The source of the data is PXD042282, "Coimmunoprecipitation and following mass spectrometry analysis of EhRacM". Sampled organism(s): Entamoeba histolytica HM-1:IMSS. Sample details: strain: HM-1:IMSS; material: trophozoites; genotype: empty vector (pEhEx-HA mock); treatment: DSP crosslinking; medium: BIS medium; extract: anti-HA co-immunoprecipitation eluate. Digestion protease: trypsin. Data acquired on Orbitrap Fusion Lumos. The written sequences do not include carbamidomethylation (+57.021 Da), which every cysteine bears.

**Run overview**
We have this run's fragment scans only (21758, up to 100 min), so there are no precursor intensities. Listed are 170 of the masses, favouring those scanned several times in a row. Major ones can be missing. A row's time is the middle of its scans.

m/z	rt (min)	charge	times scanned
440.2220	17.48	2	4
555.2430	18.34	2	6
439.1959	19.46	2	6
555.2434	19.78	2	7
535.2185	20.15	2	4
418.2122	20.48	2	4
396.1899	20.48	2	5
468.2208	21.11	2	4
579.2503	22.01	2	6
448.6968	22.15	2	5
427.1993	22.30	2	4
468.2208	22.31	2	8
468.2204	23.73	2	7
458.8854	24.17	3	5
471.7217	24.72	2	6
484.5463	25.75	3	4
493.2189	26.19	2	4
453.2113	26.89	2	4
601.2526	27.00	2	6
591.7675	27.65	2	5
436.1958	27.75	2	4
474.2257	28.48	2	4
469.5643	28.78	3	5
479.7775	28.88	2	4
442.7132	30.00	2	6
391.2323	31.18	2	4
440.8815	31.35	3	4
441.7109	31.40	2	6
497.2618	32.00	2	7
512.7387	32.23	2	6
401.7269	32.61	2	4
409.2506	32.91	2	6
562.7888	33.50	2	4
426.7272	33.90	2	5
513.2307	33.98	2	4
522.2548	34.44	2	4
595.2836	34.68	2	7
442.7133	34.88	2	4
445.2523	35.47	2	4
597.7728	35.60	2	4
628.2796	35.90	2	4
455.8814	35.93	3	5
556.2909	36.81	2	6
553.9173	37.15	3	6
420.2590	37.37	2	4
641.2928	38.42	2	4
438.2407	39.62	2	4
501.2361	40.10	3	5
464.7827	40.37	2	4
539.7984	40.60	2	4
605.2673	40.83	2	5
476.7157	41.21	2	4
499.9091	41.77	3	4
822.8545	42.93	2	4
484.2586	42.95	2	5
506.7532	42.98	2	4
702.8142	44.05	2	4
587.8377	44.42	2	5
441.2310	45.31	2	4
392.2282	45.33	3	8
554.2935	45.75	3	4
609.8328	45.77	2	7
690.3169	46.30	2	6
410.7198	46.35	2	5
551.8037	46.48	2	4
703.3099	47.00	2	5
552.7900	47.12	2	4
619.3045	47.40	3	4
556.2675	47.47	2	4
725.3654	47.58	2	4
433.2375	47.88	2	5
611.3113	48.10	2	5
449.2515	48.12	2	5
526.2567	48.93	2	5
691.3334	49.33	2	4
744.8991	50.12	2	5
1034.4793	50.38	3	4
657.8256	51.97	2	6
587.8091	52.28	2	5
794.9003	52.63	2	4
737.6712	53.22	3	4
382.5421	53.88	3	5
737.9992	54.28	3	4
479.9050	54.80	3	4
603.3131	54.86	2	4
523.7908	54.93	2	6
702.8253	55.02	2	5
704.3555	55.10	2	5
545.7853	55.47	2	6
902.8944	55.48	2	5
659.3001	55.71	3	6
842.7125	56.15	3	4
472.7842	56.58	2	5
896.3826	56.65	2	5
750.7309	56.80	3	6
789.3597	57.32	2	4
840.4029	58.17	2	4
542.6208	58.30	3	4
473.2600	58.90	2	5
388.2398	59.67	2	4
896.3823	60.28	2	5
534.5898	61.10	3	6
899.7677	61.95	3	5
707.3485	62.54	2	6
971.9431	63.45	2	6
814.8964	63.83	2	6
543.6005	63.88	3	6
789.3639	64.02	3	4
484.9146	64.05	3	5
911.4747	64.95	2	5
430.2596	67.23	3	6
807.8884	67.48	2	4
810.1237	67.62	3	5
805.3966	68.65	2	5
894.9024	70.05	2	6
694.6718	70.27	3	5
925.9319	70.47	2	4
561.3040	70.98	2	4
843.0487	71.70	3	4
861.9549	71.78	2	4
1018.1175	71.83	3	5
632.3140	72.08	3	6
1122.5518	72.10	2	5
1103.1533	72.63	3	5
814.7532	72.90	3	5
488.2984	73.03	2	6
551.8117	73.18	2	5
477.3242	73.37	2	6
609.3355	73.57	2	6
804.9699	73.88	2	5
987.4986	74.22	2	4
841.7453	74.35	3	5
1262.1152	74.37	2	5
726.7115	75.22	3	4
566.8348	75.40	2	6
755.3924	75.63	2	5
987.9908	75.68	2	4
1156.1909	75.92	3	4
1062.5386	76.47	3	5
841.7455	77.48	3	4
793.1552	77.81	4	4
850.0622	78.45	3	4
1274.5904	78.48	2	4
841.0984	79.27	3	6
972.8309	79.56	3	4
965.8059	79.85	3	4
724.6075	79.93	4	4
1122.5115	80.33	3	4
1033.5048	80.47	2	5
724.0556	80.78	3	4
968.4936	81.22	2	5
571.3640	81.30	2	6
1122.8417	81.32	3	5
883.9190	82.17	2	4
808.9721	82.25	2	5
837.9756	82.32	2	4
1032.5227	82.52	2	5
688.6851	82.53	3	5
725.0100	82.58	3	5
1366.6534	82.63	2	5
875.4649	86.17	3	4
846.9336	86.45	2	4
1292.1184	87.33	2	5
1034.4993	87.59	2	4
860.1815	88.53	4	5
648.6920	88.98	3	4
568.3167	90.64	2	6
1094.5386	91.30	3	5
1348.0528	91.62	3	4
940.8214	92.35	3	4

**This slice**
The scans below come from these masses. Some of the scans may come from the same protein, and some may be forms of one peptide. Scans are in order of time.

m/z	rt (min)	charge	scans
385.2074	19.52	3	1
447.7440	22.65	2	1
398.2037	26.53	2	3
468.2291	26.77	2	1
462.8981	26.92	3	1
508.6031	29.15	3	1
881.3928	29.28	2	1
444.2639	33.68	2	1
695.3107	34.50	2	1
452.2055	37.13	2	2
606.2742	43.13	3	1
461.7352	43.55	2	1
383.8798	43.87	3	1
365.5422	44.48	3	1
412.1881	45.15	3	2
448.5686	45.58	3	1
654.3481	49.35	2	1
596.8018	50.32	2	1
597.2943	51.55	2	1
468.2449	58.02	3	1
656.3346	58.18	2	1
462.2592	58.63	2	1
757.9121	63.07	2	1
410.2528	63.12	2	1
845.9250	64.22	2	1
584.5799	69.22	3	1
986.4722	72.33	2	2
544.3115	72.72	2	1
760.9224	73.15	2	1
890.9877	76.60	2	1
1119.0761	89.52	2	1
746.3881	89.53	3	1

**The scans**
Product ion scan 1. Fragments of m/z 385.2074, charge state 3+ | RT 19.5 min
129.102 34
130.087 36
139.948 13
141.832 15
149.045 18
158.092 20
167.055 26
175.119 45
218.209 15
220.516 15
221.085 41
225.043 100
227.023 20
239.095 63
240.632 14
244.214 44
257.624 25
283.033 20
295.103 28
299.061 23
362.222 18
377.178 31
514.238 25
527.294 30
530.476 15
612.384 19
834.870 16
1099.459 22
Peak annotations: 175.12 (y(1)); 377.18 (y(3)); 514.24 (y(4)); 257.62 (y(4)++); 527.29 (b(5)); 158.09 (y(1)-NH3)
Ranking: {"RIAEGIHSDR": "90%"}
Source protein: 26S protease regulatory subunit, putative (EHI_194570, C4LZW8)

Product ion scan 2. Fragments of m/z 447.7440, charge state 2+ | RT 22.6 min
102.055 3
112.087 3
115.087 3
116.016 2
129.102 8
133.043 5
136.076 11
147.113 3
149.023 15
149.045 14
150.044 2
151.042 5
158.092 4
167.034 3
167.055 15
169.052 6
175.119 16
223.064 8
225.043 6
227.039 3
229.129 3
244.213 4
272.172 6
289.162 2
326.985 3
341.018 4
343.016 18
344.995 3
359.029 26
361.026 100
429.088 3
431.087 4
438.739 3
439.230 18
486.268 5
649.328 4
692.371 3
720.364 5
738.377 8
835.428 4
Peak annotations: 175.12 (y(1)); 738.38 (y(6)); 486.27 (b(4)); 649.33 (b(5)); 720.36 (b(6)); 158.09 (y(1)-NH3); 229.13 (y(2)-NH3); 692.37 (a(6)); 438.74 (parent-H2O++); 439.23 (parent-NH3++); 102.06 (immonium E); 112.09 (immonium R-NH3); 136.08 (immonium Y)
Ranking: {"RSELYAR": "99%"}
Source protein: Saposin B-type domain-containing protein (EHI_096370, C4LWF0)

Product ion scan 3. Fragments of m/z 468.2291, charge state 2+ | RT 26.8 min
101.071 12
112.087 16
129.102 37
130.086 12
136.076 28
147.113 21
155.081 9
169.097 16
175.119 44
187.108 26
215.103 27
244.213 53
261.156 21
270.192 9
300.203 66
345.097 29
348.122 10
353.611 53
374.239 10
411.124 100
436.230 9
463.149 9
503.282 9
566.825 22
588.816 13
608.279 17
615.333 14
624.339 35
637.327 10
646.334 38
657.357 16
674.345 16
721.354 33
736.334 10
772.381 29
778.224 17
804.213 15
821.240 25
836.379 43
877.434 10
Peak annotations: 147.11 (y(1)); 261.16 (y(2)); 374.24 (y(3)); 503.28 (y(4)); 721.35 (y(6)); 836.38 (y(7)); 215.10 (b(2)); 129.10 (y(1)-H2O); 130.09 (y(1)-NH3); 657.36 (y(6)-CH4SO); 772.38 (y(7)-CH4SO); 187.11 (a(2)); 436.23 (parent-CH4SO++); 348.12 (internal-AM(+15.99)E); 463.15 (internal-DAM(+15.99)E)
Ranking: {"VDAM(+15.99)ELNK": "99%"}
Source protein: Saposin B-type domain-containing protein (EHI_096370, C4LWF0)

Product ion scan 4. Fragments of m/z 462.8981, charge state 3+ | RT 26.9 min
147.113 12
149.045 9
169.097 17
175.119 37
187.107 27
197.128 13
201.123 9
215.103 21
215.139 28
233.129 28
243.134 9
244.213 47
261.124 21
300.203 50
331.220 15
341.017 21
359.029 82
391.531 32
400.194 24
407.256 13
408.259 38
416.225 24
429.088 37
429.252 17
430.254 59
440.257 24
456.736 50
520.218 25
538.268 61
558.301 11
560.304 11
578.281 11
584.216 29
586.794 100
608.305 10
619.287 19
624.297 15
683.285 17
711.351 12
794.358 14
Peak annotations: 175.12 (y(1)); 331.22 (y(2)); 400.19 (y(6)++); 456.74 (y(7)++); 538.27 (y(8)++); 586.79 (y(9)++); 391.53 (y(9)+++); 215.10 (b(2)); 578.28 (y(9)-NH3++); 187.11 (a(2))
Ranking: {"VDPYISHEDRR": "99%"}
Source protein: Saposin B-type domain-containing protein (EHI_096370, C4LWF0)

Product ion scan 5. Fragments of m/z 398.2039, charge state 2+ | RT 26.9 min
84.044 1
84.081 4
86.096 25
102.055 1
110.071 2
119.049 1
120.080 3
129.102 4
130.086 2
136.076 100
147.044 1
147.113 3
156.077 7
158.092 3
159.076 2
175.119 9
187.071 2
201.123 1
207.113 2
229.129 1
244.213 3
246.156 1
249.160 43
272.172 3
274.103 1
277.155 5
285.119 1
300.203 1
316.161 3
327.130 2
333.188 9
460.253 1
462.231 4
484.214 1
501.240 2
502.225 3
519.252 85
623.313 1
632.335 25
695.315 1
Peak annotations: 175.12 (y(1)); 246.16 (y(2)); 333.19 (y(3)); 462.23 (y(4)); 519.25 (y(5)); 632.34 (y(6)); 277.16 (b(2)); 158.09 (y(1)-NH3); 229.13 (y(2)-NH3); 501.24 (y(5)-H2O); 502.23 (y(5)-NH3); 249.16 (a(2)); 159.08 (internal-SA); 187.07 (internal-GE); 274.10 (internal-GES); 84.04 (immonium E-H2O); 86.10 (immonium L/I); 102.06 (immonium E); 136.08 (immonium Y)
Ranking: {"YLGESAR": "99%"}
Source protein: 26S protease regulatory subunit, putative (EHI_194570, C4LZW8)

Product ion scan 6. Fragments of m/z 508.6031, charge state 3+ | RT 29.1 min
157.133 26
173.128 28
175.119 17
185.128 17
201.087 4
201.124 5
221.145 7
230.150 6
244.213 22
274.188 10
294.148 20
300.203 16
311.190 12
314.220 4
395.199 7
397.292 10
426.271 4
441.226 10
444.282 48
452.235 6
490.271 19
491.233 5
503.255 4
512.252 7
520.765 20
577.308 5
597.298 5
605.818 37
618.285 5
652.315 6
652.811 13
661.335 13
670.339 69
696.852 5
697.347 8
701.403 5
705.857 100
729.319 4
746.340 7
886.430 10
Peak annotations: 175.12 (y(1)); 701.40 (y(5)); 452.24 (y(7)++); 520.77 (y(8)++); 577.31 (y(9)++); 605.82 (y(10)++); 670.34 (y(11)++); 705.86 (y(12)++); 185.13 (b(2)); 886.43 (y(7)-NH3); 512.25 (y(8)-NH3++); 661.34 (y(11)-H2O++); 696.85 (y(12)-H2O++); 697.35 (y(12)-NH3++); 157.13 (a(2)); 201.09 (internal-AE)
Ranking: {"IAEGIHSDREIQR": "99%"}
Source protein: 26S protease regulatory subunit, putative (EHI_194570, C4LZW8)

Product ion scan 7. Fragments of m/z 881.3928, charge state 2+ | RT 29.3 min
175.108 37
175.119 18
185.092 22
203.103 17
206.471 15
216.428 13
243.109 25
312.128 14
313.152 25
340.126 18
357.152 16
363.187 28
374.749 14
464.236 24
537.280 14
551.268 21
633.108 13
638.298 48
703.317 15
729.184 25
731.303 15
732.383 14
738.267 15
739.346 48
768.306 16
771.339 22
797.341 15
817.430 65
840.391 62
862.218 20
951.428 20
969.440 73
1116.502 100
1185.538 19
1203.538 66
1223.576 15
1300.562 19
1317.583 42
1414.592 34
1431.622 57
Peak annotations: 363.19 (y(3)); 464.24 (y(4)); 551.27 (y(5)); 638.30 (y(6)); 739.35 (y(7)); 840.39 (y(8)); 969.44 (y(9)); 1116.50 (y(10)); 1203.54 (y(11)); 1317.58 (y(12)); 1431.62 (y(13)); 203.10 (b(2)); 951.43 (y(9)-H2O); 1300.56 (y(12)-NH3); 1414.59 (y(13)-NH3); 771.34 (y(14)-H2O++); 185.09 (b(2)-H2O); 313.15 (b(3)-H2O); 175.11 (a(2)); 243.11 (internal-QN); 357.15 (internal-QNN)
Ranking: {"TTQNNSFETTSSTTDK": "99%"}
Source protein: Serine-threonine rich protein (EHI_095870, C4M3E4)

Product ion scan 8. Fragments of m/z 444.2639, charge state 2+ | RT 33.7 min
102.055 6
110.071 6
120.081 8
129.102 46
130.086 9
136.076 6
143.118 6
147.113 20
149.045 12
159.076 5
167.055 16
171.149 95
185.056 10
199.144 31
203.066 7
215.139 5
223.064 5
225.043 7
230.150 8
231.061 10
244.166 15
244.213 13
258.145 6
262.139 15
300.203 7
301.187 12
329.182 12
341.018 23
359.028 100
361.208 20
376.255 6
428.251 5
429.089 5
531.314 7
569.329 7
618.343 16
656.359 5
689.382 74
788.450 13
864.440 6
Peak annotations: 147.11 (y(1)); 262.14 (y(2)); 361.21 (y(3)); 531.31 (y(5)); 618.34 (y(6)); 689.38 (y(7)); 788.45 (y(8)); 199.14 (b(2)); 129.10 (y(1)-H2O); 130.09 (y(1)-NH3); 171.15 (a(2)); 159.08 (internal-AS); 258.15 (internal-VAS); 329.18 (internal-ASGI)
Ranking: {"VVASGIVDK": "99%"}
Source protein: 26S protease regulatory subunit, putative (EHI_194570, C4LZW8)

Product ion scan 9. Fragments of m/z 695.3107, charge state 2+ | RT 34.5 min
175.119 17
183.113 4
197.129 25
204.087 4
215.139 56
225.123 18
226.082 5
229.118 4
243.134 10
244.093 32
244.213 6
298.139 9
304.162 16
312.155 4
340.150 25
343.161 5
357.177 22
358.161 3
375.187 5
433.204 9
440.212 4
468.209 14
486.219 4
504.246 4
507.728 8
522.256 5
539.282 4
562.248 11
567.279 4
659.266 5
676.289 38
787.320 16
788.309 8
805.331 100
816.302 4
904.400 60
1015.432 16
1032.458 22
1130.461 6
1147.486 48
Peak annotations: 175.12 (y(1)); 304.16 (y(2)); 433.20 (y(3)); 562.25 (y(4)); 676.29 (y(5)); 805.33 (y(6)); 904.40 (y(7)); 1032.46 (y(8)); 1147.49 (y(9)); 243.13 (b(2)); 358.16 (b(3)); 486.22 (b(4)); 659.27 (y(5)-NH3); 787.32 (y(6)-H2O); 788.31 (y(6)-NH3); 1015.43 (y(8)-NH3); 507.73 (y(8)-H2O++); 1130.46 (y(9)-NH3); 225.12 (b(2)-H2O); 340.15 (b(3)-H2O); 468.21 (b(4)-H2O); 567.28 (b(5)-H2O); 215.14 (a(2)); 229.12 (internal-LD); 244.09 (internal-DQ); 343.16 (internal-DQV); 357.18 (internal-LDQ)
Ranking: {"ELDQVENEEER": "99%"}
Source protein: Saposin B-type domain-containing protein (EHI_096370, C4LWF0)

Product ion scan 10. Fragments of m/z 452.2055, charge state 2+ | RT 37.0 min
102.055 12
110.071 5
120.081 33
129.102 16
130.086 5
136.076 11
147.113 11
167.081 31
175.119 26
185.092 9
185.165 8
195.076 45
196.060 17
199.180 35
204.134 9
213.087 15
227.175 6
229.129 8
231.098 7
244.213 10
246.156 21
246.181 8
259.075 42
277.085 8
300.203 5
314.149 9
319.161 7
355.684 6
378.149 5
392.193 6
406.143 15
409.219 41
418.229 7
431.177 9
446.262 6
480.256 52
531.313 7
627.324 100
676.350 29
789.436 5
Peak annotations: 175.12 (y(1)); 246.16 (y(2)); 409.22 (y(3)); 480.26 (y(4)); 627.32 (y(5)); 277.09 (b(2)); 229.13 (y(2)-NH3); 392.19 (y(3)-NH3); 213.09 (b(2)-CH4SO); 259.08 (b(2)-H2O); 406.14 (b(3)-H2O); 102.06 (a(1)); 120.08 (immonium F); 136.08 (immonium Y)
Ranking: {"EM(+15.99)FAYAR": "99%"}
Source protein: 26S protease regulatory subunit, putative (EHI_194570, C4LZW8)

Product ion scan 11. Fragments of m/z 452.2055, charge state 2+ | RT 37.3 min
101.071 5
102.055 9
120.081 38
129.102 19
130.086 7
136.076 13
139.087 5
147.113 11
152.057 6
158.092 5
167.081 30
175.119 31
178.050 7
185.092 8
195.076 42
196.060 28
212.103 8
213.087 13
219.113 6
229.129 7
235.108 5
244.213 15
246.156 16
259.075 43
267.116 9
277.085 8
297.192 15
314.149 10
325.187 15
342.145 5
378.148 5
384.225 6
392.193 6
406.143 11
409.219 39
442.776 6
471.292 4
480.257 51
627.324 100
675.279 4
The same precursor as scan 10 and at about the same time. Shared peaks include scan 10's b(2), y(1), y(2), y(3), y(4) and y(5).
Peak annotations: 175.12 (y(1)); 246.16 (y(2)); 409.22 (y(3)); 480.26 (y(4)); 627.32 (y(5)); 277.09 (b(2)); 158.09 (y(1)-NH3); 229.13 (y(2)-NH3); 392.19 (y(3)-NH3); 213.09 (b(2)-CH4SO); 259.08 (b(2)-H2O); 406.14 (b(3)-H2O); 102.06 (a(1)); 219.11 (internal-FA); 235.11 (internal-AY); 120.08 (immonium F); 136.08 (immonium Y)
Ranking: {"EM(+15.99)FAYAR": "99%"}
Source protein: 26S protease regulatory subunit, putative (EHI_194570, C4LZW8)

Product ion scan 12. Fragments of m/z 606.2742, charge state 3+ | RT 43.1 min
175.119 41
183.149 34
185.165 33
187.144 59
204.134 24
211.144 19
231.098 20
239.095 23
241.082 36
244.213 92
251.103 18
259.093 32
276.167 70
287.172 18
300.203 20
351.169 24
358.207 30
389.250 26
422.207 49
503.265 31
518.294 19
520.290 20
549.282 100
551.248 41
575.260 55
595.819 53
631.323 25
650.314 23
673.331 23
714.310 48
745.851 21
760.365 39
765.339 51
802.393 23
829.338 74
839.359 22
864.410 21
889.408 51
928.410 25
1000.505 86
Peak annotations: 204.13 (y(2)); 351.17 (y(3)); 422.21 (y(4)); 551.25 (y(5)); 714.31 (y(6)); 829.34 (y(7)); 928.41 (y(8)); 503.27 (b(4)); 631.32 (b(5)); 760.37 (b(6)); 889.41 (b(7)); 287.17 (y(3)-CH4SO); 358.21 (y(4)-CH4SO); 650.31 (y(6)-CH4SO); 765.34 (y(7)-CH4SO); 864.41 (y(8)-CH4SO)
Ranking: {"KM(+15.99)NIQEEVDYEAM(+15.99)GK": "99%"}
Source protein: 26S protease regulatory subunit, putative (EHI_194570, C4LZW8)

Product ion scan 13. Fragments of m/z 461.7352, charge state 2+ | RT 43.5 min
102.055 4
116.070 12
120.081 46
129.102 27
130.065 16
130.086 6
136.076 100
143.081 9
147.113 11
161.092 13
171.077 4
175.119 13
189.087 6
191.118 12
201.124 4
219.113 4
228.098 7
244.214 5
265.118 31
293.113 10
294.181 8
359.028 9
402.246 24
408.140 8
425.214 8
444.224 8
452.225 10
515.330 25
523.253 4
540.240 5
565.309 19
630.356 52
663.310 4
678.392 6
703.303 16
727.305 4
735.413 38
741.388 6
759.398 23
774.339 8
Peak annotations: 175.12 (y(1)); 402.25 (y(4)); 515.33 (y(5)); 630.36 (y(6)); 759.40 (y(7)); 293.11 (b(2)); 408.14 (b(3)); 741.39 (y(7)-H2O); 265.12 (a(2)); 102.06 (immonium E); 136.08 (immonium Y)
Ranking: {"YEDIGGLR": "99%"}
Source protein: 26S protease regulatory subunit, putative (EHI_194570, C4LZW8)
Another precursor seems to contribute: FAYDSYR [z=2] - 219.11 (b(2)); 425.21 (y(3)); 540.24 (y(4)); 703.30 (y(5)); 774.34 (y(6))

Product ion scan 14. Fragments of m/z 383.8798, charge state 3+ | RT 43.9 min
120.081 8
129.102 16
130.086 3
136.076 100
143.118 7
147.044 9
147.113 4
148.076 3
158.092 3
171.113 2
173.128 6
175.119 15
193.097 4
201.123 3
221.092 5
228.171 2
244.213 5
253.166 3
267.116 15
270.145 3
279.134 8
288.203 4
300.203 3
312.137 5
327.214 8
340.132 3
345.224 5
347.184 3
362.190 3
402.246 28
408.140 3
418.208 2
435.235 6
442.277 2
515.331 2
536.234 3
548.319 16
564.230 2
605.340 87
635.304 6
Compared with scan 13, this peptide measures about 227.16 Da heavier. Shared peaks include that scan's y(1), y(4) and y(5). Shifted by that mass: scan 13's b(3) to 635.30 (b(5) here).
Peak annotations: 175.12 (y(1)); 288.20 (y(2)); 345.22 (y(3)); 402.25 (y(4)); 515.33 (y(5)); 228.17 (b(2)); 635.30 (b(5)); 158.09 (y(1)-NH3); 327.21 (y(3)-H2O); 408.14 (internal-YED); 536.23 (internal-KYED); 136.08 (immonium Y)
Ranking: {"VKYEDIGGLR": "99%"}
Source protein: 26S protease regulatory subunit, putative (EHI_194570, C4LZW8)

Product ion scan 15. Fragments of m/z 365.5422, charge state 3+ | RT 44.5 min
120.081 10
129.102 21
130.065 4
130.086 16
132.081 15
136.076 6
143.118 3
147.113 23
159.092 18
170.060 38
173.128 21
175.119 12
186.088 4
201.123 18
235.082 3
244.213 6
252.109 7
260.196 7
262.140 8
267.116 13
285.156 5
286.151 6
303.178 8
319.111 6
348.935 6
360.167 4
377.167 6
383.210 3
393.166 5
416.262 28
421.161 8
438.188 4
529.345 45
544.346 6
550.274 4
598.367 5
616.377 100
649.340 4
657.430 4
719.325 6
Peak annotations: 147.11 (y(1)); 260.20 (y(2)); 544.35 (y(5)); 657.43 (y(6)); 438.19 (b(3)); 129.10 (y(1)-H2O); 130.09 (y(1)-NH3); 421.16 (b(3)-NH3); 719.33 (b(6)-NH3); 360.17 (b(6)-NH3++); 159.09 (immonium W)
Ranking: {"WNHIANVIK": "99%"}
Source protein: Saposin B-type domain-containing protein (EHI_096370, C4LWF0)

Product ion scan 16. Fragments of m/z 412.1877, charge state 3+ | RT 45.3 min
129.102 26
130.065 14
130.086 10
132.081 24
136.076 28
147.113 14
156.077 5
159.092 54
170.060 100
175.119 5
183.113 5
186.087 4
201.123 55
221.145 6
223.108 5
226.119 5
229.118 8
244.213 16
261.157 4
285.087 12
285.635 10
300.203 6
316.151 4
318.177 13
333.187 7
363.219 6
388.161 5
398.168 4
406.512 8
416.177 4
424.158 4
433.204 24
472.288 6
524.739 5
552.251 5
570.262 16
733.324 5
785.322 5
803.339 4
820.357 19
Peak annotations: 147.11 (y(1)); 316.15 (y(5)++); 733.32 (b(6)); 129.10 (y(1)-H2O); 130.09 (y(1)-NH3); 406.51 (parent-NH3+++)
Ranking: {"DNNFIEHMSK": "30%", "none of these": "70%"}
Source protein: F-box domain containing membrane protein, putative (EHI_096460, C4LWF9), if the peptide is right

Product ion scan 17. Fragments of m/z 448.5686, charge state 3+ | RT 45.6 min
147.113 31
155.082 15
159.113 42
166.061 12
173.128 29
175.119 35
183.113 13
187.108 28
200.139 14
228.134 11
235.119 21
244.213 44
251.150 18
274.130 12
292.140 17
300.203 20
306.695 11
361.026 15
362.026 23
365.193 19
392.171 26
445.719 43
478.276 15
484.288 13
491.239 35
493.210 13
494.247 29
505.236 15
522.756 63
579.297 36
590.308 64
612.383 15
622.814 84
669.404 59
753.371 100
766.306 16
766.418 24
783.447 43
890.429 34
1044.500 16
Peak annotations: 175.12 (y(1)); 392.17 (y(3)); 491.24 (y(4)); 590.31 (y(5)); 753.37 (y(6)); 890.43 (y(7)); 445.72 (y(7)++); 494.25 (y(8)++); 1044.50 (y(9)); 522.76 (y(9)++); 579.30 (y(10)++); 622.81 (y(11)++); 187.11 (b(2)); 159.11 (a(2)); 155.08 (internal-GP); 235.12 (internal-PH); 292.14 (internal-GPH)
Ranking: {"VSLGPHYVVGCR": "99%"}
Source protein: 26S protease regulatory subunit, putative (EHI_194570, C4LZW8)

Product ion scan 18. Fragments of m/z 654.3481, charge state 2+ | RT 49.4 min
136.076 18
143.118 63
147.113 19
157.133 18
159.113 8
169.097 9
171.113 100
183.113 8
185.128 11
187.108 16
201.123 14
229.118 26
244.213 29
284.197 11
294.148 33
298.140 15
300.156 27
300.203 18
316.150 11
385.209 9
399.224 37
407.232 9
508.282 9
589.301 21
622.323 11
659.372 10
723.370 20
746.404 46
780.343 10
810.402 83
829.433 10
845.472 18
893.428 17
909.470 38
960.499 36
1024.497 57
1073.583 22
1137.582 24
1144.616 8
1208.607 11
Peak annotations: 147.11 (y(1)); 294.15 (y(2)); 407.23 (y(3)); 508.28 (y(4)); 622.32 (y(5)); 723.37 (y(6)); 810.40 (y(7)); 909.47 (y(8)); 1024.50 (y(9)); 1137.58 (y(10)); 171.11 (b(2)); 284.20 (b(3)); 399.22 (b(4)); 659.37 (y(6)-CH4SO); 746.40 (y(7)-CH4SO); 845.47 (y(8)-CH4SO); 960.50 (y(9)-CH4SO); 1073.58 (y(10)-CH4SO); 1144.62 (y(11)-CH4SO); 143.12 (a(2)); 157.13 (internal-AL-CO); 159.11 (internal-VS-CO); 169.10 (internal-VS-H2O); 185.13 (internal-AL); 187.11 (internal-VS); 201.12 (internal-LD-CO); 229.12 (internal-LD); 300.16 (internal-ALD)
Ranking: {"VALDVSTNTIM(+15.99)K": "99%"}
Source protein: 26S protease regulatory subunit, putative (EHI_194570, C4LZW8)

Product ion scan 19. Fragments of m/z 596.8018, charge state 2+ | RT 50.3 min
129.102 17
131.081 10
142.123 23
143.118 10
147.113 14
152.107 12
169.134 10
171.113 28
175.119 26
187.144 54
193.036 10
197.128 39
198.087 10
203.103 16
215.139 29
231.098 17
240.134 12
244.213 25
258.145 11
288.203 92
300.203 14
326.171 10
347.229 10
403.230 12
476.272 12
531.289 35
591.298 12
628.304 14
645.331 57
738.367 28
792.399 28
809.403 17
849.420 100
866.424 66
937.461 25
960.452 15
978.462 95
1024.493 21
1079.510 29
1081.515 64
Peak annotations: 175.12 (y(1)); 288.20 (y(2)); 403.23 (y(3)); 531.29 (y(5)); 645.33 (y(6)); 792.40 (y(7)); 849.42 (y(8)); 978.46 (y(9)); 1079.51 (y(10)); 215.14 (b(2)); 628.30 (y(6)-NH3); 960.45 (y(9)-H2O); 197.13 (b(2)-H2O); 326.17 (b(3)-H2O); 187.14 (a(2)); 203.10 (internal-TE-CO); 231.10 (internal-TE)
Ranking: {"LTEGFNGADLR": "99%"}
Source protein: 26S protease regulatory subunit, putative (EHI_194570, C4LZW8)
Another precursor seems to contribute: VPGAQFESDIK [z=2] - 147.11 (y(1)); 591.30 (y(5)); 738.37 (y(6)); 866.42 (y(7)); 937.46 (y(8))

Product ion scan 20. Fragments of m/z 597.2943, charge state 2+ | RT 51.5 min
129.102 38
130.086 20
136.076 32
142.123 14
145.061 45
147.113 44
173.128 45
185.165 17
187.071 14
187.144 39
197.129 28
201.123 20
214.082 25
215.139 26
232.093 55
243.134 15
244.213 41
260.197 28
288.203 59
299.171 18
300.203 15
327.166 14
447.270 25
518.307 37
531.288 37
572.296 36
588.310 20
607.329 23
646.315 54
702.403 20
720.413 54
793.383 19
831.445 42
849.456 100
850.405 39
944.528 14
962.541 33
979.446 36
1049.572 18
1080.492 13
Compared with scan 19, the neutral mass is about 0.99 Da heavier. The peaks in common include that scan's b(2), y(2) and y(5). Shifted by that mass: scan 19's y(6) to 646.32, y(7) to 793.38, y(8) to 850.41, y(9) to 979.45, y(10) to 1080.49.
Peak annotations: 288.20 (y(2)); 531.29 (y(5)); 646.32 (y(6)); 793.38 (y(7)); 850.41 (y(8)); 979.45 (y(9)); 1080.49 (y(10)); 215.14 (b(2)); 197.13 (b(2)-H2O); 187.14 (a(2))
Ranking: {"LTEGFN(+0.98)GADLR": "99%"}
Source protein: 26S protease regulatory subunit, putative (EHI_194570, C4LZW8)

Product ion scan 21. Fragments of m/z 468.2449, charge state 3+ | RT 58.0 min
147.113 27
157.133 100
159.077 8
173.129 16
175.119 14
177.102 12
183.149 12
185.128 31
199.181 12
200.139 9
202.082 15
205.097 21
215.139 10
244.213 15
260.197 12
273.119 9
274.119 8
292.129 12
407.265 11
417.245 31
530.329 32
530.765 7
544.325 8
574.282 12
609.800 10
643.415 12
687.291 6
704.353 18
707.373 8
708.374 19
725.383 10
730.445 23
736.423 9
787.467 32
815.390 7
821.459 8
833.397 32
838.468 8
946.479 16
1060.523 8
Peak annotations: 147.11 (y(1)); 260.20 (y(2)); 407.27 (y(3)); 544.33 (y(4)); 704.35 (y(5)); 833.40 (y(6)); 946.48 (y(7)); 1060.52 (y(8)); 530.77 (y(8)++); 574.28 (y(9)++); 609.80 (y(10)++); 185.13 (b(2)); 815.39 (y(6)-H2O); 157.13 (a(2)); 159.08 (internal-AS); 202.08 (internal-SN); 273.12 (internal-ASN)
Ranking: {"ALASNLECHFLK": "99%"}
Source protein: 26S protease regulatory subunit, putative (EHI_194570, C4LZW8)
Another precursor seems to contribute: FGSLIIER [z=2] - 175.12 (y(1)); 205.10 (b(2)); 292.13 (b(3)); 417.25 (y(3)); 530.33 (y(4)); 643.42 (y(5)); 730.45 (y(6)); 787.47 (y(7))

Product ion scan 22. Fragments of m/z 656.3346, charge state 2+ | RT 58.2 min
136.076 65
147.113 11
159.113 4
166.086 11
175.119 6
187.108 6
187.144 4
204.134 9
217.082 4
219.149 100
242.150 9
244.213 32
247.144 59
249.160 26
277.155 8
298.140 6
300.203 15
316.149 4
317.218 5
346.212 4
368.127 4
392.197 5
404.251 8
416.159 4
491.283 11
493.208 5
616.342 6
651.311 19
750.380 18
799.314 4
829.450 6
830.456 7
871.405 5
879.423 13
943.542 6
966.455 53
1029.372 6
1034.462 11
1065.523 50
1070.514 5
Peak annotations: 147.11 (y(1)); 204.13 (y(2)); 317.22 (y(3)); 404.25 (y(4)); 491.28 (y(5)); 651.31 (y(6)); 750.38 (y(7)); 879.42 (y(8)); 966.46 (y(9)); 1065.52 (y(10)); 247.14 (b(2)); 346.21 (b(3)); 187.11 (y(2)-NH3); 219.15 (a(2)); 217.08 (internal-SE); 298.14 (internal-VSE-H2O); 316.15 (internal-VSE)
Ranking: {"FVVSEVCSSLGK": "99%"}
Source protein: Saposin B-type domain-containing protein (EHI_096370, C4LWF0)

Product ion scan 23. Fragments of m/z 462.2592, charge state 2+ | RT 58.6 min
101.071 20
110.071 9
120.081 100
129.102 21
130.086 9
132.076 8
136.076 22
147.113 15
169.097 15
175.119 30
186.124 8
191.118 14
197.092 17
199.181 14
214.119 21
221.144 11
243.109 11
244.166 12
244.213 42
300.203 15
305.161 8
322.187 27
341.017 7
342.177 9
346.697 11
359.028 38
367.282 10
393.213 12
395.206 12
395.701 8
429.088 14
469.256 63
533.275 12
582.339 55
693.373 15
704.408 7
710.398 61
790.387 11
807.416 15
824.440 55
Peak annotations: 175.12 (y(1)); 322.19 (y(2)); 469.26 (y(3)); 582.34 (y(4)); 710.40 (y(5)); 824.44 (y(6)); 214.12 (b(2)); 342.18 (b(3)); 305.16 (y(2)-NH3); 693.37 (y(5)-NH3); 807.42 (y(6)-NH3); 197.09 (b(2)-NH3); 186.12 (a(2)); 243.11 (internal-NQ); 101.07 (immonium Q); 120.08 (immonium F)
Ranking: {"VNQLFFR": "99%"}
Source protein: Saposin B-type domain-containing protein (EHI_096370, C4LWF0)

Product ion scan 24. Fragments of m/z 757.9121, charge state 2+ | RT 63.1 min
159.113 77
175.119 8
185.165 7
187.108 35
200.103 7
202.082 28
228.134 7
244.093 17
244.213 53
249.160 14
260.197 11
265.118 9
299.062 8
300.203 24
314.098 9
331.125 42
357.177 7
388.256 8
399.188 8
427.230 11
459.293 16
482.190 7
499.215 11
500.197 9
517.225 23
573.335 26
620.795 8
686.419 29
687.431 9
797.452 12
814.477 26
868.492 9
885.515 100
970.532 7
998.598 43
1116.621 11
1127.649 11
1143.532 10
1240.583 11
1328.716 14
Peak annotations: 260.20 (y(2)); 388.26 (y(3)); 459.29 (y(4)); 573.34 (y(5)); 686.42 (y(6)); 814.48 (y(7)); 885.52 (y(8)); 998.60 (y(9)); 1127.65 (y(10)); 1328.72 (y(12)); 187.11 (b(2)); 517.23 (b(5)); 797.45 (y(7)-NH3); 868.49 (y(8)-NH3); 499.22 (b(5)-H2O); 500.20 (b(5)-NH3); 159.11 (a(2)); 200.10 (internal-AQ); 202.08 (internal-SN); 228.13 (internal-LN); 244.09 (internal-NE); 331.13 (internal-SNE); 357.18 (internal-NEI); 427.23 (internal-AQLN)
Ranking: {"SVSNEIAQLNAQIK": "99%"}
Source protein: Saposin B-type domain-containing protein (EHI_096370, C4LWF0)

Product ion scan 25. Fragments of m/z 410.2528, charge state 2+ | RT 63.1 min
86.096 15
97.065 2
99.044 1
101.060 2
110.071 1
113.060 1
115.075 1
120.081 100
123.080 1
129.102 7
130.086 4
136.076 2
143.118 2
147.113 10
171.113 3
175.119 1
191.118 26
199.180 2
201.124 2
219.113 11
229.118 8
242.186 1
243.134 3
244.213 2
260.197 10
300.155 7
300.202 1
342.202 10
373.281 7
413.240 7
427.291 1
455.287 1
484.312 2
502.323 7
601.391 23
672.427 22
Peak annotations: 147.11 (y(1)); 260.20 (y(2)); 373.28 (y(3)); 502.32 (y(4)); 601.39 (y(5)); 672.43 (y(6)); 219.11 (b(2)); 129.10 (y(1)-H2O); 130.09 (y(1)-NH3); 242.19 (y(2)-H2O); 484.31 (y(4)-H2O); 191.12 (a(2)); 143.12 (internal-AV-CO); 171.11 (internal-AV); 201.12 (internal-VE-CO); 229.12 (internal-VE); 243.13 (internal-EL); 300.16 (internal-AVE); 342.20 (internal-VEL); 413.24 (internal-AVEL); 455.29 (internal-VELL); 86.10 (immonium L/I); 120.08 (immonium F)
Ranking: {"FAVELLK": "99%"}
Source protein: Saposin B-type domain-containing protein (EHI_096370, C4LWF0)

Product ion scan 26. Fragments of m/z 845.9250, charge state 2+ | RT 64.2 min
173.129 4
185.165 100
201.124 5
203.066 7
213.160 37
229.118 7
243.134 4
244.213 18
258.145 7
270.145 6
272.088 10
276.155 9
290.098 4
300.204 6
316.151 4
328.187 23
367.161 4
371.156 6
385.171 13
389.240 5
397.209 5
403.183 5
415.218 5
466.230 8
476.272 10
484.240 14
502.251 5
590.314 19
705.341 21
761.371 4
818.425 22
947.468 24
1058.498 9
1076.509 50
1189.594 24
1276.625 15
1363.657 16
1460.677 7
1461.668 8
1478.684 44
Peak annotations: 276.16 (y(2)); 389.24 (y(3)); 476.27 (y(4)); 590.31 (y(5)); 705.34 (y(6)); 818.43 (y(7)); 947.47 (y(8)); 1076.51 (y(9)); 1189.59 (y(10)); 1276.63 (y(11)); 1363.66 (y(12)); 1478.68 (y(13)); 213.16 (b(2)); 328.19 (b(3)); 415.22 (b(4)); 502.25 (b(5)); 258.15 (y(2)-H2O); 1058.50 (y(9)-H2O); 1460.68 (y(13)-H2O); 1461.67 (y(13)-NH3); 397.21 (b(4)-H2O); 484.24 (b(5)-H2O); 185.17 (a(2)); 173.13 (internal-SI-CO); 201.12 (internal-SI); 203.07 (internal-DS); 229.12 (internal-ID); 243.13 (internal-IE); 272.09 (internal-DSS-H2O); 290.10 (internal-DSS); 316.15 (internal-IDS); 403.18 (internal-IDSS)
Ranking: {"VIDSSIEELDNSIEK": "99%"}
Source protein: Saposin B-type domain-containing protein (EHI_096370, C4LWF0)

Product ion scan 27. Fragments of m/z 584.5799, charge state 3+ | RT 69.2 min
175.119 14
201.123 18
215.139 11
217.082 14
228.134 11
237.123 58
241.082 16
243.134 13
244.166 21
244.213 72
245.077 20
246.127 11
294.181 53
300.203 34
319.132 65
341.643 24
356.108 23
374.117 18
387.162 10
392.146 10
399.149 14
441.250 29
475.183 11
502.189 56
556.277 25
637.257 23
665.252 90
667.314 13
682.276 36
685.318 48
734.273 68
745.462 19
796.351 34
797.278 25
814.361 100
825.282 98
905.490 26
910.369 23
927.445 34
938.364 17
Peak annotations: 294.18 (y(2)); 441.25 (y(3)); 556.28 (y(4)); 685.32 (y(5)); 814.36 (y(6)); 927.45 (y(7)); 387.16 (b(3)); 502.19 (b(4)); 665.25 (b(5)); 825.28 (b(6)); 938.36 (b(7)); 667.31 (y(5)-H2O); 796.35 (y(6)-H2O); 637.26 (a(5)); 910.37 (a(7)); 215.14 (internal-IE-CO); 217.08 (internal-ED-CO); 243.13 (internal-IE); 245.08 (internal-ED); 356.11 (internal-EED-H2O); 374.12 (internal-EED); 392.15 (internal-EDF)
Ranking: {"DDRDYCIEEDFFK": "99%"}
Source protein: 26S protease regulatory subunit, putative (EHI_194570, C4LZW8)

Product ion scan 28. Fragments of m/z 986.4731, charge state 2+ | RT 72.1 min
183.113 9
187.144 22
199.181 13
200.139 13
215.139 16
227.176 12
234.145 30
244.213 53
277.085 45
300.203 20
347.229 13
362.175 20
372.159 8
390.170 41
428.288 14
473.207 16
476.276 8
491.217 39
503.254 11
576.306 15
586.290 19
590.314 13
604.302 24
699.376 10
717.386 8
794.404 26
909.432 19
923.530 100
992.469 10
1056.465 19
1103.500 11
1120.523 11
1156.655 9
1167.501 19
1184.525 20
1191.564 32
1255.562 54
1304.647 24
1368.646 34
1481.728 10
Peak annotations: 234.15 (y(2)); 347.23 (y(3)); 476.28 (y(4)); 590.31 (y(5)); 794.40 (y(7)); 909.43 (y(8)); 1056.47 (y(9)); 1184.53 (y(10)); 1255.56 (y(11)); 1368.65 (y(12)); 1481.73 (y(13)); 215.14 (b(2)); 362.18 (b(3)); 491.22 (b(4)); 604.30 (b(5)); 717.39 (b(6)); 992.47 (y(9)-CH4SO); 1120.52 (y(10)-CH4SO); 1167.50 (y(10)-NH3); 1191.56 (y(11)-CH4SO); 1304.65 (y(12)-CH4SO); 473.21 (b(4)-H2O); 586.29 (b(5)-H2O); 699.38 (b(6)-H2O); 187.14 (a(2)); 576.31 (a(5)); 199.18 (internal-LL-CO); 227.18 (internal-LL); 277.09 (internal-M(+15.99)E); 372.16 (internal-LM(+15.99)E-H2O); 390.17 (internal-LM(+15.99)E); 503.25 (internal-LM(+15.99)EL)
Ranking: {"TLM(+15.99)ELLAQM(+15.99)DGFNEISK": "99%"}
Source protein: 26S protease regulatory subunit, putative (EHI_194570, C4LZW8)

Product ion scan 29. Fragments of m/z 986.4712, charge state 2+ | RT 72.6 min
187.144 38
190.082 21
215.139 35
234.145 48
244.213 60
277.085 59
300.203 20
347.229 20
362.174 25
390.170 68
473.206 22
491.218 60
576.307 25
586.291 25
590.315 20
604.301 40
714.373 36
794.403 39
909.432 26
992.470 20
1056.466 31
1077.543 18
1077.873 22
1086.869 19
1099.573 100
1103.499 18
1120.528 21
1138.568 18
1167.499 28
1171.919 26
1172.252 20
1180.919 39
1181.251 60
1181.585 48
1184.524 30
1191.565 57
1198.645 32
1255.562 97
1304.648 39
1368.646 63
Same precursor as scan 28. Recurring here: that scan's y(3), y(5), y(7), y(8), y(9), y(10), y(11) and y(12).
Peak annotations: 234.15 (y(2)); 347.23 (y(3)); 590.32 (y(5)); 794.40 (y(7)); 909.43 (y(8)); 1056.47 (y(9)); 1184.52 (y(10)); 1255.56 (y(11)); 1368.65 (y(12)); 215.14 (b(2)); 362.17 (b(3)); 491.22 (b(4)); 604.30 (b(5)); 992.47 (y(9)-CH4SO); 1120.53 (y(10)-CH4SO); 1167.50 (y(10)-NH3); 1191.57 (y(11)-CH4SO); 1304.65 (y(12)-CH4SO); 473.21 (b(4)-H2O); 586.29 (b(5)-H2O); 187.14 (a(2)); 576.31 (a(5)); 277.09 (internal-M(+15.99)E); 390.17 (internal-LM(+15.99)E)
Ranking: {"TLM(+15.99)ELLAQM(+15.99)DGFNEISK": "99%"}
Source protein: 26S protease regulatory subunit, putative (EHI_194570, C4LZW8)

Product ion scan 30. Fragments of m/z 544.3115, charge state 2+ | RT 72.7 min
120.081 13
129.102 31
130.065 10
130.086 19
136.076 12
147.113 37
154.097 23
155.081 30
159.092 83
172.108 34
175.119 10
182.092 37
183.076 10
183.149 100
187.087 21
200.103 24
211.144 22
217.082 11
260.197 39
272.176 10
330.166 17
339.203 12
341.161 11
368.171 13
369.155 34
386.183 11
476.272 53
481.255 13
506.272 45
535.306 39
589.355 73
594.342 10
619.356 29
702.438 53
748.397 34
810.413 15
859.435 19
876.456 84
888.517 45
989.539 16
Peak annotations: 147.11 (y(1)); 260.20 (y(2)); 476.27 (y(4)); 589.36 (y(5)); 702.44 (y(6)); 888.52 (y(7)); 200.10 (b(2)); 386.18 (b(3)); 129.10 (y(1)-H2O); 130.09 (y(1)-NH3); 182.09 (b(2)-H2O); 183.08 (b(2)-NH3); 368.17 (b(3)-H2O); 369.16 (b(3)-NH3); 481.26 (b(4)-H2O); 594.34 (b(5)-H2O); 810.41 (b(7)-H2O); 172.11 (a(2)); 535.31 (parent-H2O++); 217.08 (internal-SE); 330.17 (internal-LSE); 159.09 (immonium W)
Ranking: {"QAWLLSELK": "99%"}
Source protein: Saposin B-type domain-containing protein (EHI_096370, C4LWF0)

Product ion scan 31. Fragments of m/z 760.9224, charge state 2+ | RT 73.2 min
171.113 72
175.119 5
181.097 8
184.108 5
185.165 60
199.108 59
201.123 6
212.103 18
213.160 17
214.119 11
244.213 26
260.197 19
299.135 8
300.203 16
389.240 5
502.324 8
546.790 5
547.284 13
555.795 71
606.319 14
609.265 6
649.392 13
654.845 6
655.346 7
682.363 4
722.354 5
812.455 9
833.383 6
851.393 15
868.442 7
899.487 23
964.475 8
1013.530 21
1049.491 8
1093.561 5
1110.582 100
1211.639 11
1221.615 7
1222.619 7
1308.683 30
Peak annotations: 260.20 (y(2)); 389.24 (y(3)); 502.32 (y(4)); 649.39 (y(5)); 812.46 (y(6)); 899.49 (y(7)); 1013.53 (y(8)); 1110.58 (y(9)); 555.80 (y(9)++); 1211.64 (y(10)); 606.32 (y(10)++); 1308.68 (y(11)); 654.85 (y(11)++); 213.16 (b(2)); 1093.56 (y(9)-NH3); 546.79 (y(9)-H2O++); 547.28 (y(9)-NH3++); 185.17 (a(2)); 171.11 (internal-PT-CO); 181.10 (internal-PT-H2O); 184.11 (internal-PN-CO); 199.11 (internal-PT); 212.10 (internal-PN); 299.14 (internal-PNS); 609.27 (internal-PNSYF); 722.35 (internal-PNSYFL); 655.35 (y(11)++ iso1)
Ranking: {"LVPTPNSYFLEIK": "99%"}
Source protein: Small ribosomal subunit protein eS27 (RPS27, P38654)

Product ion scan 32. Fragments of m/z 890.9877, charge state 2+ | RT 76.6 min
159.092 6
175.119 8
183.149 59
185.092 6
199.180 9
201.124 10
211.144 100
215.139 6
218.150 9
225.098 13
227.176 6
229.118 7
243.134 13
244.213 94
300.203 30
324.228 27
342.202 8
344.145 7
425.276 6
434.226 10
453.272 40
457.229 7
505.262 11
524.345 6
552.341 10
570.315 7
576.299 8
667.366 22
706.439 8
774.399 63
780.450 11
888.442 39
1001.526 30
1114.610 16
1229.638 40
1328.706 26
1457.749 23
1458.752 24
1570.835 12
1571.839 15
Peak annotations: 218.15 (y(2)); 434.23 (y(4)); 505.26 (y(5)); 576.30 (y(6)); 774.40 (y(8)); 888.44 (y(9)); 1001.53 (y(10)); 1114.61 (y(11)); 1229.64 (y(12)); 1328.71 (y(13)); 1457.75 (y(14)); 1570.84 (y(15)); 211.14 (b(2)); 324.23 (b(3)); 453.27 (b(4)); 552.34 (b(5)); 667.37 (b(6)); 780.45 (b(7)); 201.12 (y(2)-NH3); 183.15 (a(2)); 425.28 (a(4)); 524.35 (a(5)); 199.18 (internal-LI-CO); 215.14 (internal-IE-CO); 227.18 (internal-LI); 229.12 (internal-EV); 243.13 (internal-IE); 342.20 (internal-IEV); 344.15 (internal-EVD); 457.23 (internal-IEVD); 1458.75 (y(14) iso1); 1571.84 (y(15) iso1)
Ranking: {"PLIEVDLLNPTAASEAK": "99%"}
Source protein: Small ribosomal subunit protein eS27 (RPS27, P38654)

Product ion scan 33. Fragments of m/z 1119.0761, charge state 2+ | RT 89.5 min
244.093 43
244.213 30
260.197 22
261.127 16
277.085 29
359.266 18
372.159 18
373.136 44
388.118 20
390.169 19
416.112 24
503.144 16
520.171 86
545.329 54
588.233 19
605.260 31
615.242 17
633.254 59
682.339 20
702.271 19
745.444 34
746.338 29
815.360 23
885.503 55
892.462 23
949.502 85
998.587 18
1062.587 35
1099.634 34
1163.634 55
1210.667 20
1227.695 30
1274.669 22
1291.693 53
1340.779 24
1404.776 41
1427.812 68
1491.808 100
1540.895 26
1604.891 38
Peak annotations: 260.20 (y(2)); 359.27 (y(3)); 545.33 (y(5)); 745.44 (y(7)); 949.50 (y(9)); 1062.59 (y(10)); 1163.63 (y(11)); 1291.69 (y(12)); 1404.78 (y(13)); 1491.81 (y(14)); 1604.89 (y(15)); 244.09 (b(2)); 373.14 (b(3)); 520.17 (b(4)); 633.25 (b(5)); 746.34 (b(6)); 885.50 (y(9)-CH4SO); 998.59 (y(10)-CH4SO); 1099.63 (y(11)-CH4SO); 1227.70 (y(12)-CH4SO); 1274.67 (y(12)-NH3); 1340.78 (y(13)-CH4SO); 1427.81 (y(14)-CH4SO); 1540.90 (y(15)-CH4SO); 503.14 (b(4)-NH3); 615.24 (b(5)-H2O); 682.34 (b(6)-CH4SO); 815.36 (b(7)-H2O); 605.26 (a(5)); 261.13 (internal-M(+15.99)L); 277.09 (internal-EM(+15.99)); 372.16 (internal-EM(+15.99)L-H2O); 390.17 (internal-EM(+15.99)L)
Ranking: {"NEEM(+15.99)LLSLQTIGM(+15.99)SIGEVLK": "99%"}
Source protein: 26S protease regulatory subunit, putative (EHI_194570, C4LZW8)

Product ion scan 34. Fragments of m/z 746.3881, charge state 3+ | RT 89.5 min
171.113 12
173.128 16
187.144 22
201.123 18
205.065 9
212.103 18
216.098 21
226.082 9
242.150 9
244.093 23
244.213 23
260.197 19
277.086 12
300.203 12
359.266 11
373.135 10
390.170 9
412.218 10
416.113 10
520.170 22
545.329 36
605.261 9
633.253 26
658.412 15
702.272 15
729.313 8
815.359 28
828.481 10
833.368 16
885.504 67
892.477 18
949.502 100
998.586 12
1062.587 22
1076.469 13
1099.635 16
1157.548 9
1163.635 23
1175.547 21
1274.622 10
Same neutral mass as scan 33, in a different charge state and at about the same time. The peaks in common include that scan's b(4), b(5), y(2), y(3), y(5), y(9), y(10) and y(11).
Peak annotations: 260.20 (y(2)); 359.27 (y(3)); 545.33 (y(5)); 658.41 (y(6)); 892.48 (y(8)); 949.50 (y(9)); 1062.59 (y(10)); 1163.64 (y(11)); 244.09 (b(2)); 373.14 (b(3)); 520.17 (b(4)); 633.25 (b(5)); 833.37 (b(7)); 828.48 (y(8)-CH4SO); 885.50 (y(9)-CH4SO); 998.59 (y(10)-CH4SO); 1099.64 (y(11)-CH4SO); 226.08 (b(2)-H2O); 729.31 (b(6)-NH3); 815.36 (b(7)-H2O); 1157.55 (b(10)-H2O); 216.10 (a(2)); 605.26 (a(5)); 171.11 (internal-IG); 173.13 (internal-LS-CO); 201.12 (internal-LS); 205.07 (internal-GM(+15.99)); 242.15 (internal-LQ); 277.09 (internal-EM(+15.99)); 390.17 (internal-EM(+15.99)L)
Ranking: {"NEEM(+15.99)LLSLQTIGM(+15.99)SIGEVLK": "99%"}
Source protein: 26S protease regulatory subunit, putative (EHI_194570, C4LZW8)

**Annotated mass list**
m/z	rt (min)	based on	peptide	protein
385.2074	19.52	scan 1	RIAEGIHSDR	26S protease regulatory subunit, putative (C4LZW8)
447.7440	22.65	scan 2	RSELYAR	Saposin B-type domain-containing protein (C4LWF0)
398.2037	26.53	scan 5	YLGESAR	26S protease regulatory subunit, putative (C4LZW8)
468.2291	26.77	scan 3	VDAM(+15.99)ELNK	Saposin B-type domain-containing protein (C4LWF0)
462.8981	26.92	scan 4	VDPYISHEDRR	Saposin B-type domain-containing protein (C4LWF0)
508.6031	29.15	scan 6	IAEGIHSDREIQR	26S protease regulatory subunit, putative (C4LZW8)
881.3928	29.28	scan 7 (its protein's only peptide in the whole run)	TTQNNSFETTSSTTDK	Serine-threonine rich protein (C4M3E4) (rests on one peptide)
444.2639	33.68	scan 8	VVASGIVDK	26S protease regulatory subunit, putative (C4LZW8)
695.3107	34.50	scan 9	ELDQVENEEER	Saposin B-type domain-containing protein (C4LWF0)
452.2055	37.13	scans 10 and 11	EM(+15.99)FAYAR	26S protease regulatory subunit, putative (C4LZW8)
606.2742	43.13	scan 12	KM(+15.99)NIQEEVDYEAM(+15.99)GK	26S protease regulatory subunit, putative (C4LZW8)
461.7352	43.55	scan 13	YEDIGGLR	26S protease regulatory subunit, putative (C4LZW8)
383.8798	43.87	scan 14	VKYEDIGGLR	26S protease regulatory subunit, putative (C4LZW8)
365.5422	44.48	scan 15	WNHIANVIK	Saposin B-type domain-containing protein (C4LWF0)
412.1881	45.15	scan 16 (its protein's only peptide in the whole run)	DNNFIEHMSK (only a guess)	F-box domain containing membrane protein, putative (C4LWF9), if the peptide is right (rests on one peptide)
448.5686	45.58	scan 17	VSLGPHYVVGCR	26S protease regulatory subunit, putative (C4LZW8)
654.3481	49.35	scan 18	VALDVSTNTIM(+15.99)K	26S protease regulatory subunit, putative (C4LZW8)
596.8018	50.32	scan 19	LTEGFNGADLR	26S protease regulatory subunit, putative (C4LZW8)
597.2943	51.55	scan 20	LTEGFN(+0.98)GADLR	26S protease regulatory subunit, putative (C4LZW8)
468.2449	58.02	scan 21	ALASNLECHFLK	26S protease regulatory subunit, putative (C4LZW8)
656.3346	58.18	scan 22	FVVSEVCSSLGK	Saposin B-type domain-containing protein (C4LWF0)
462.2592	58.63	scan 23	VNQLFFR	Saposin B-type domain-containing protein (C4LWF0)
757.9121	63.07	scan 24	SVSNEIAQLNAQIK	Saposin B-type domain-containing protein (C4LWF0)
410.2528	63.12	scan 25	FAVELLK	Saposin B-type domain-containing protein (C4LWF0)
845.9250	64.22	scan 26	VIDSSIEELDNSIEK	Saposin B-type domain-containing protein (C4LWF0)
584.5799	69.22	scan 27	DDRDYCIEEDFFK	26S protease regulatory subunit, putative (C4LZW8)
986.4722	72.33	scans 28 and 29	TLM(+15.99)ELLAQM(+15.99)DGFNEISK	26S protease regulatory subunit, putative (C4LZW8)
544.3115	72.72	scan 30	QAWLLSELK	Saposin B-type domain-containing protein (C4LWF0)
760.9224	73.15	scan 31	LVPTPNSYFLEIK	RPS27
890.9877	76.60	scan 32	PLIEVDLLNPTAASEAK	RPS27
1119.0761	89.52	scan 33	NEEM(+15.99)LLSLQTIGM(+15.99)SIGEVLK	26S protease regulatory subunit, putative (C4LZW8)
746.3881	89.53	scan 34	NEEM(+15.99)LLSLQTIGM(+15.99)SIGEVLK	26S protease regulatory subunit, putative (C4LZW8)

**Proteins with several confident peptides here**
- Scans 1, 5, 6, 8, 10, 11, 12, 13, 14, 17, 18, 19, 20, 21, 27, 28, 29, 33 and 34: 15 peptides of 26S protease regulatory subunit, putative (EHI_194570, C4LZW8). These scans cover residues 45-64, 75-86, 100-111, 132-141, 188-215, 219-225, 244-274, 321-346 and 359-371 of its 391 residues.
- Scans 2, 3, 4, 9, 15, 22, 23, 24, 25, 26 and 30: 11 peptides of Saposin B-type domain-containing protein (EHI_096370, C4LWF0). These scans cover residues 21-31, 41-47, 86-99, 227-237, 272-280, 327-334, 642-657, 710-716, 860-874 and 968-979 of its 980 residues.
- Scans 31 and 32: 2 peptides of Small ribosomal subunit protein eS27 (RPS27, P38654). These scans cover residues 2-18 and 25-37 of its 84 residues.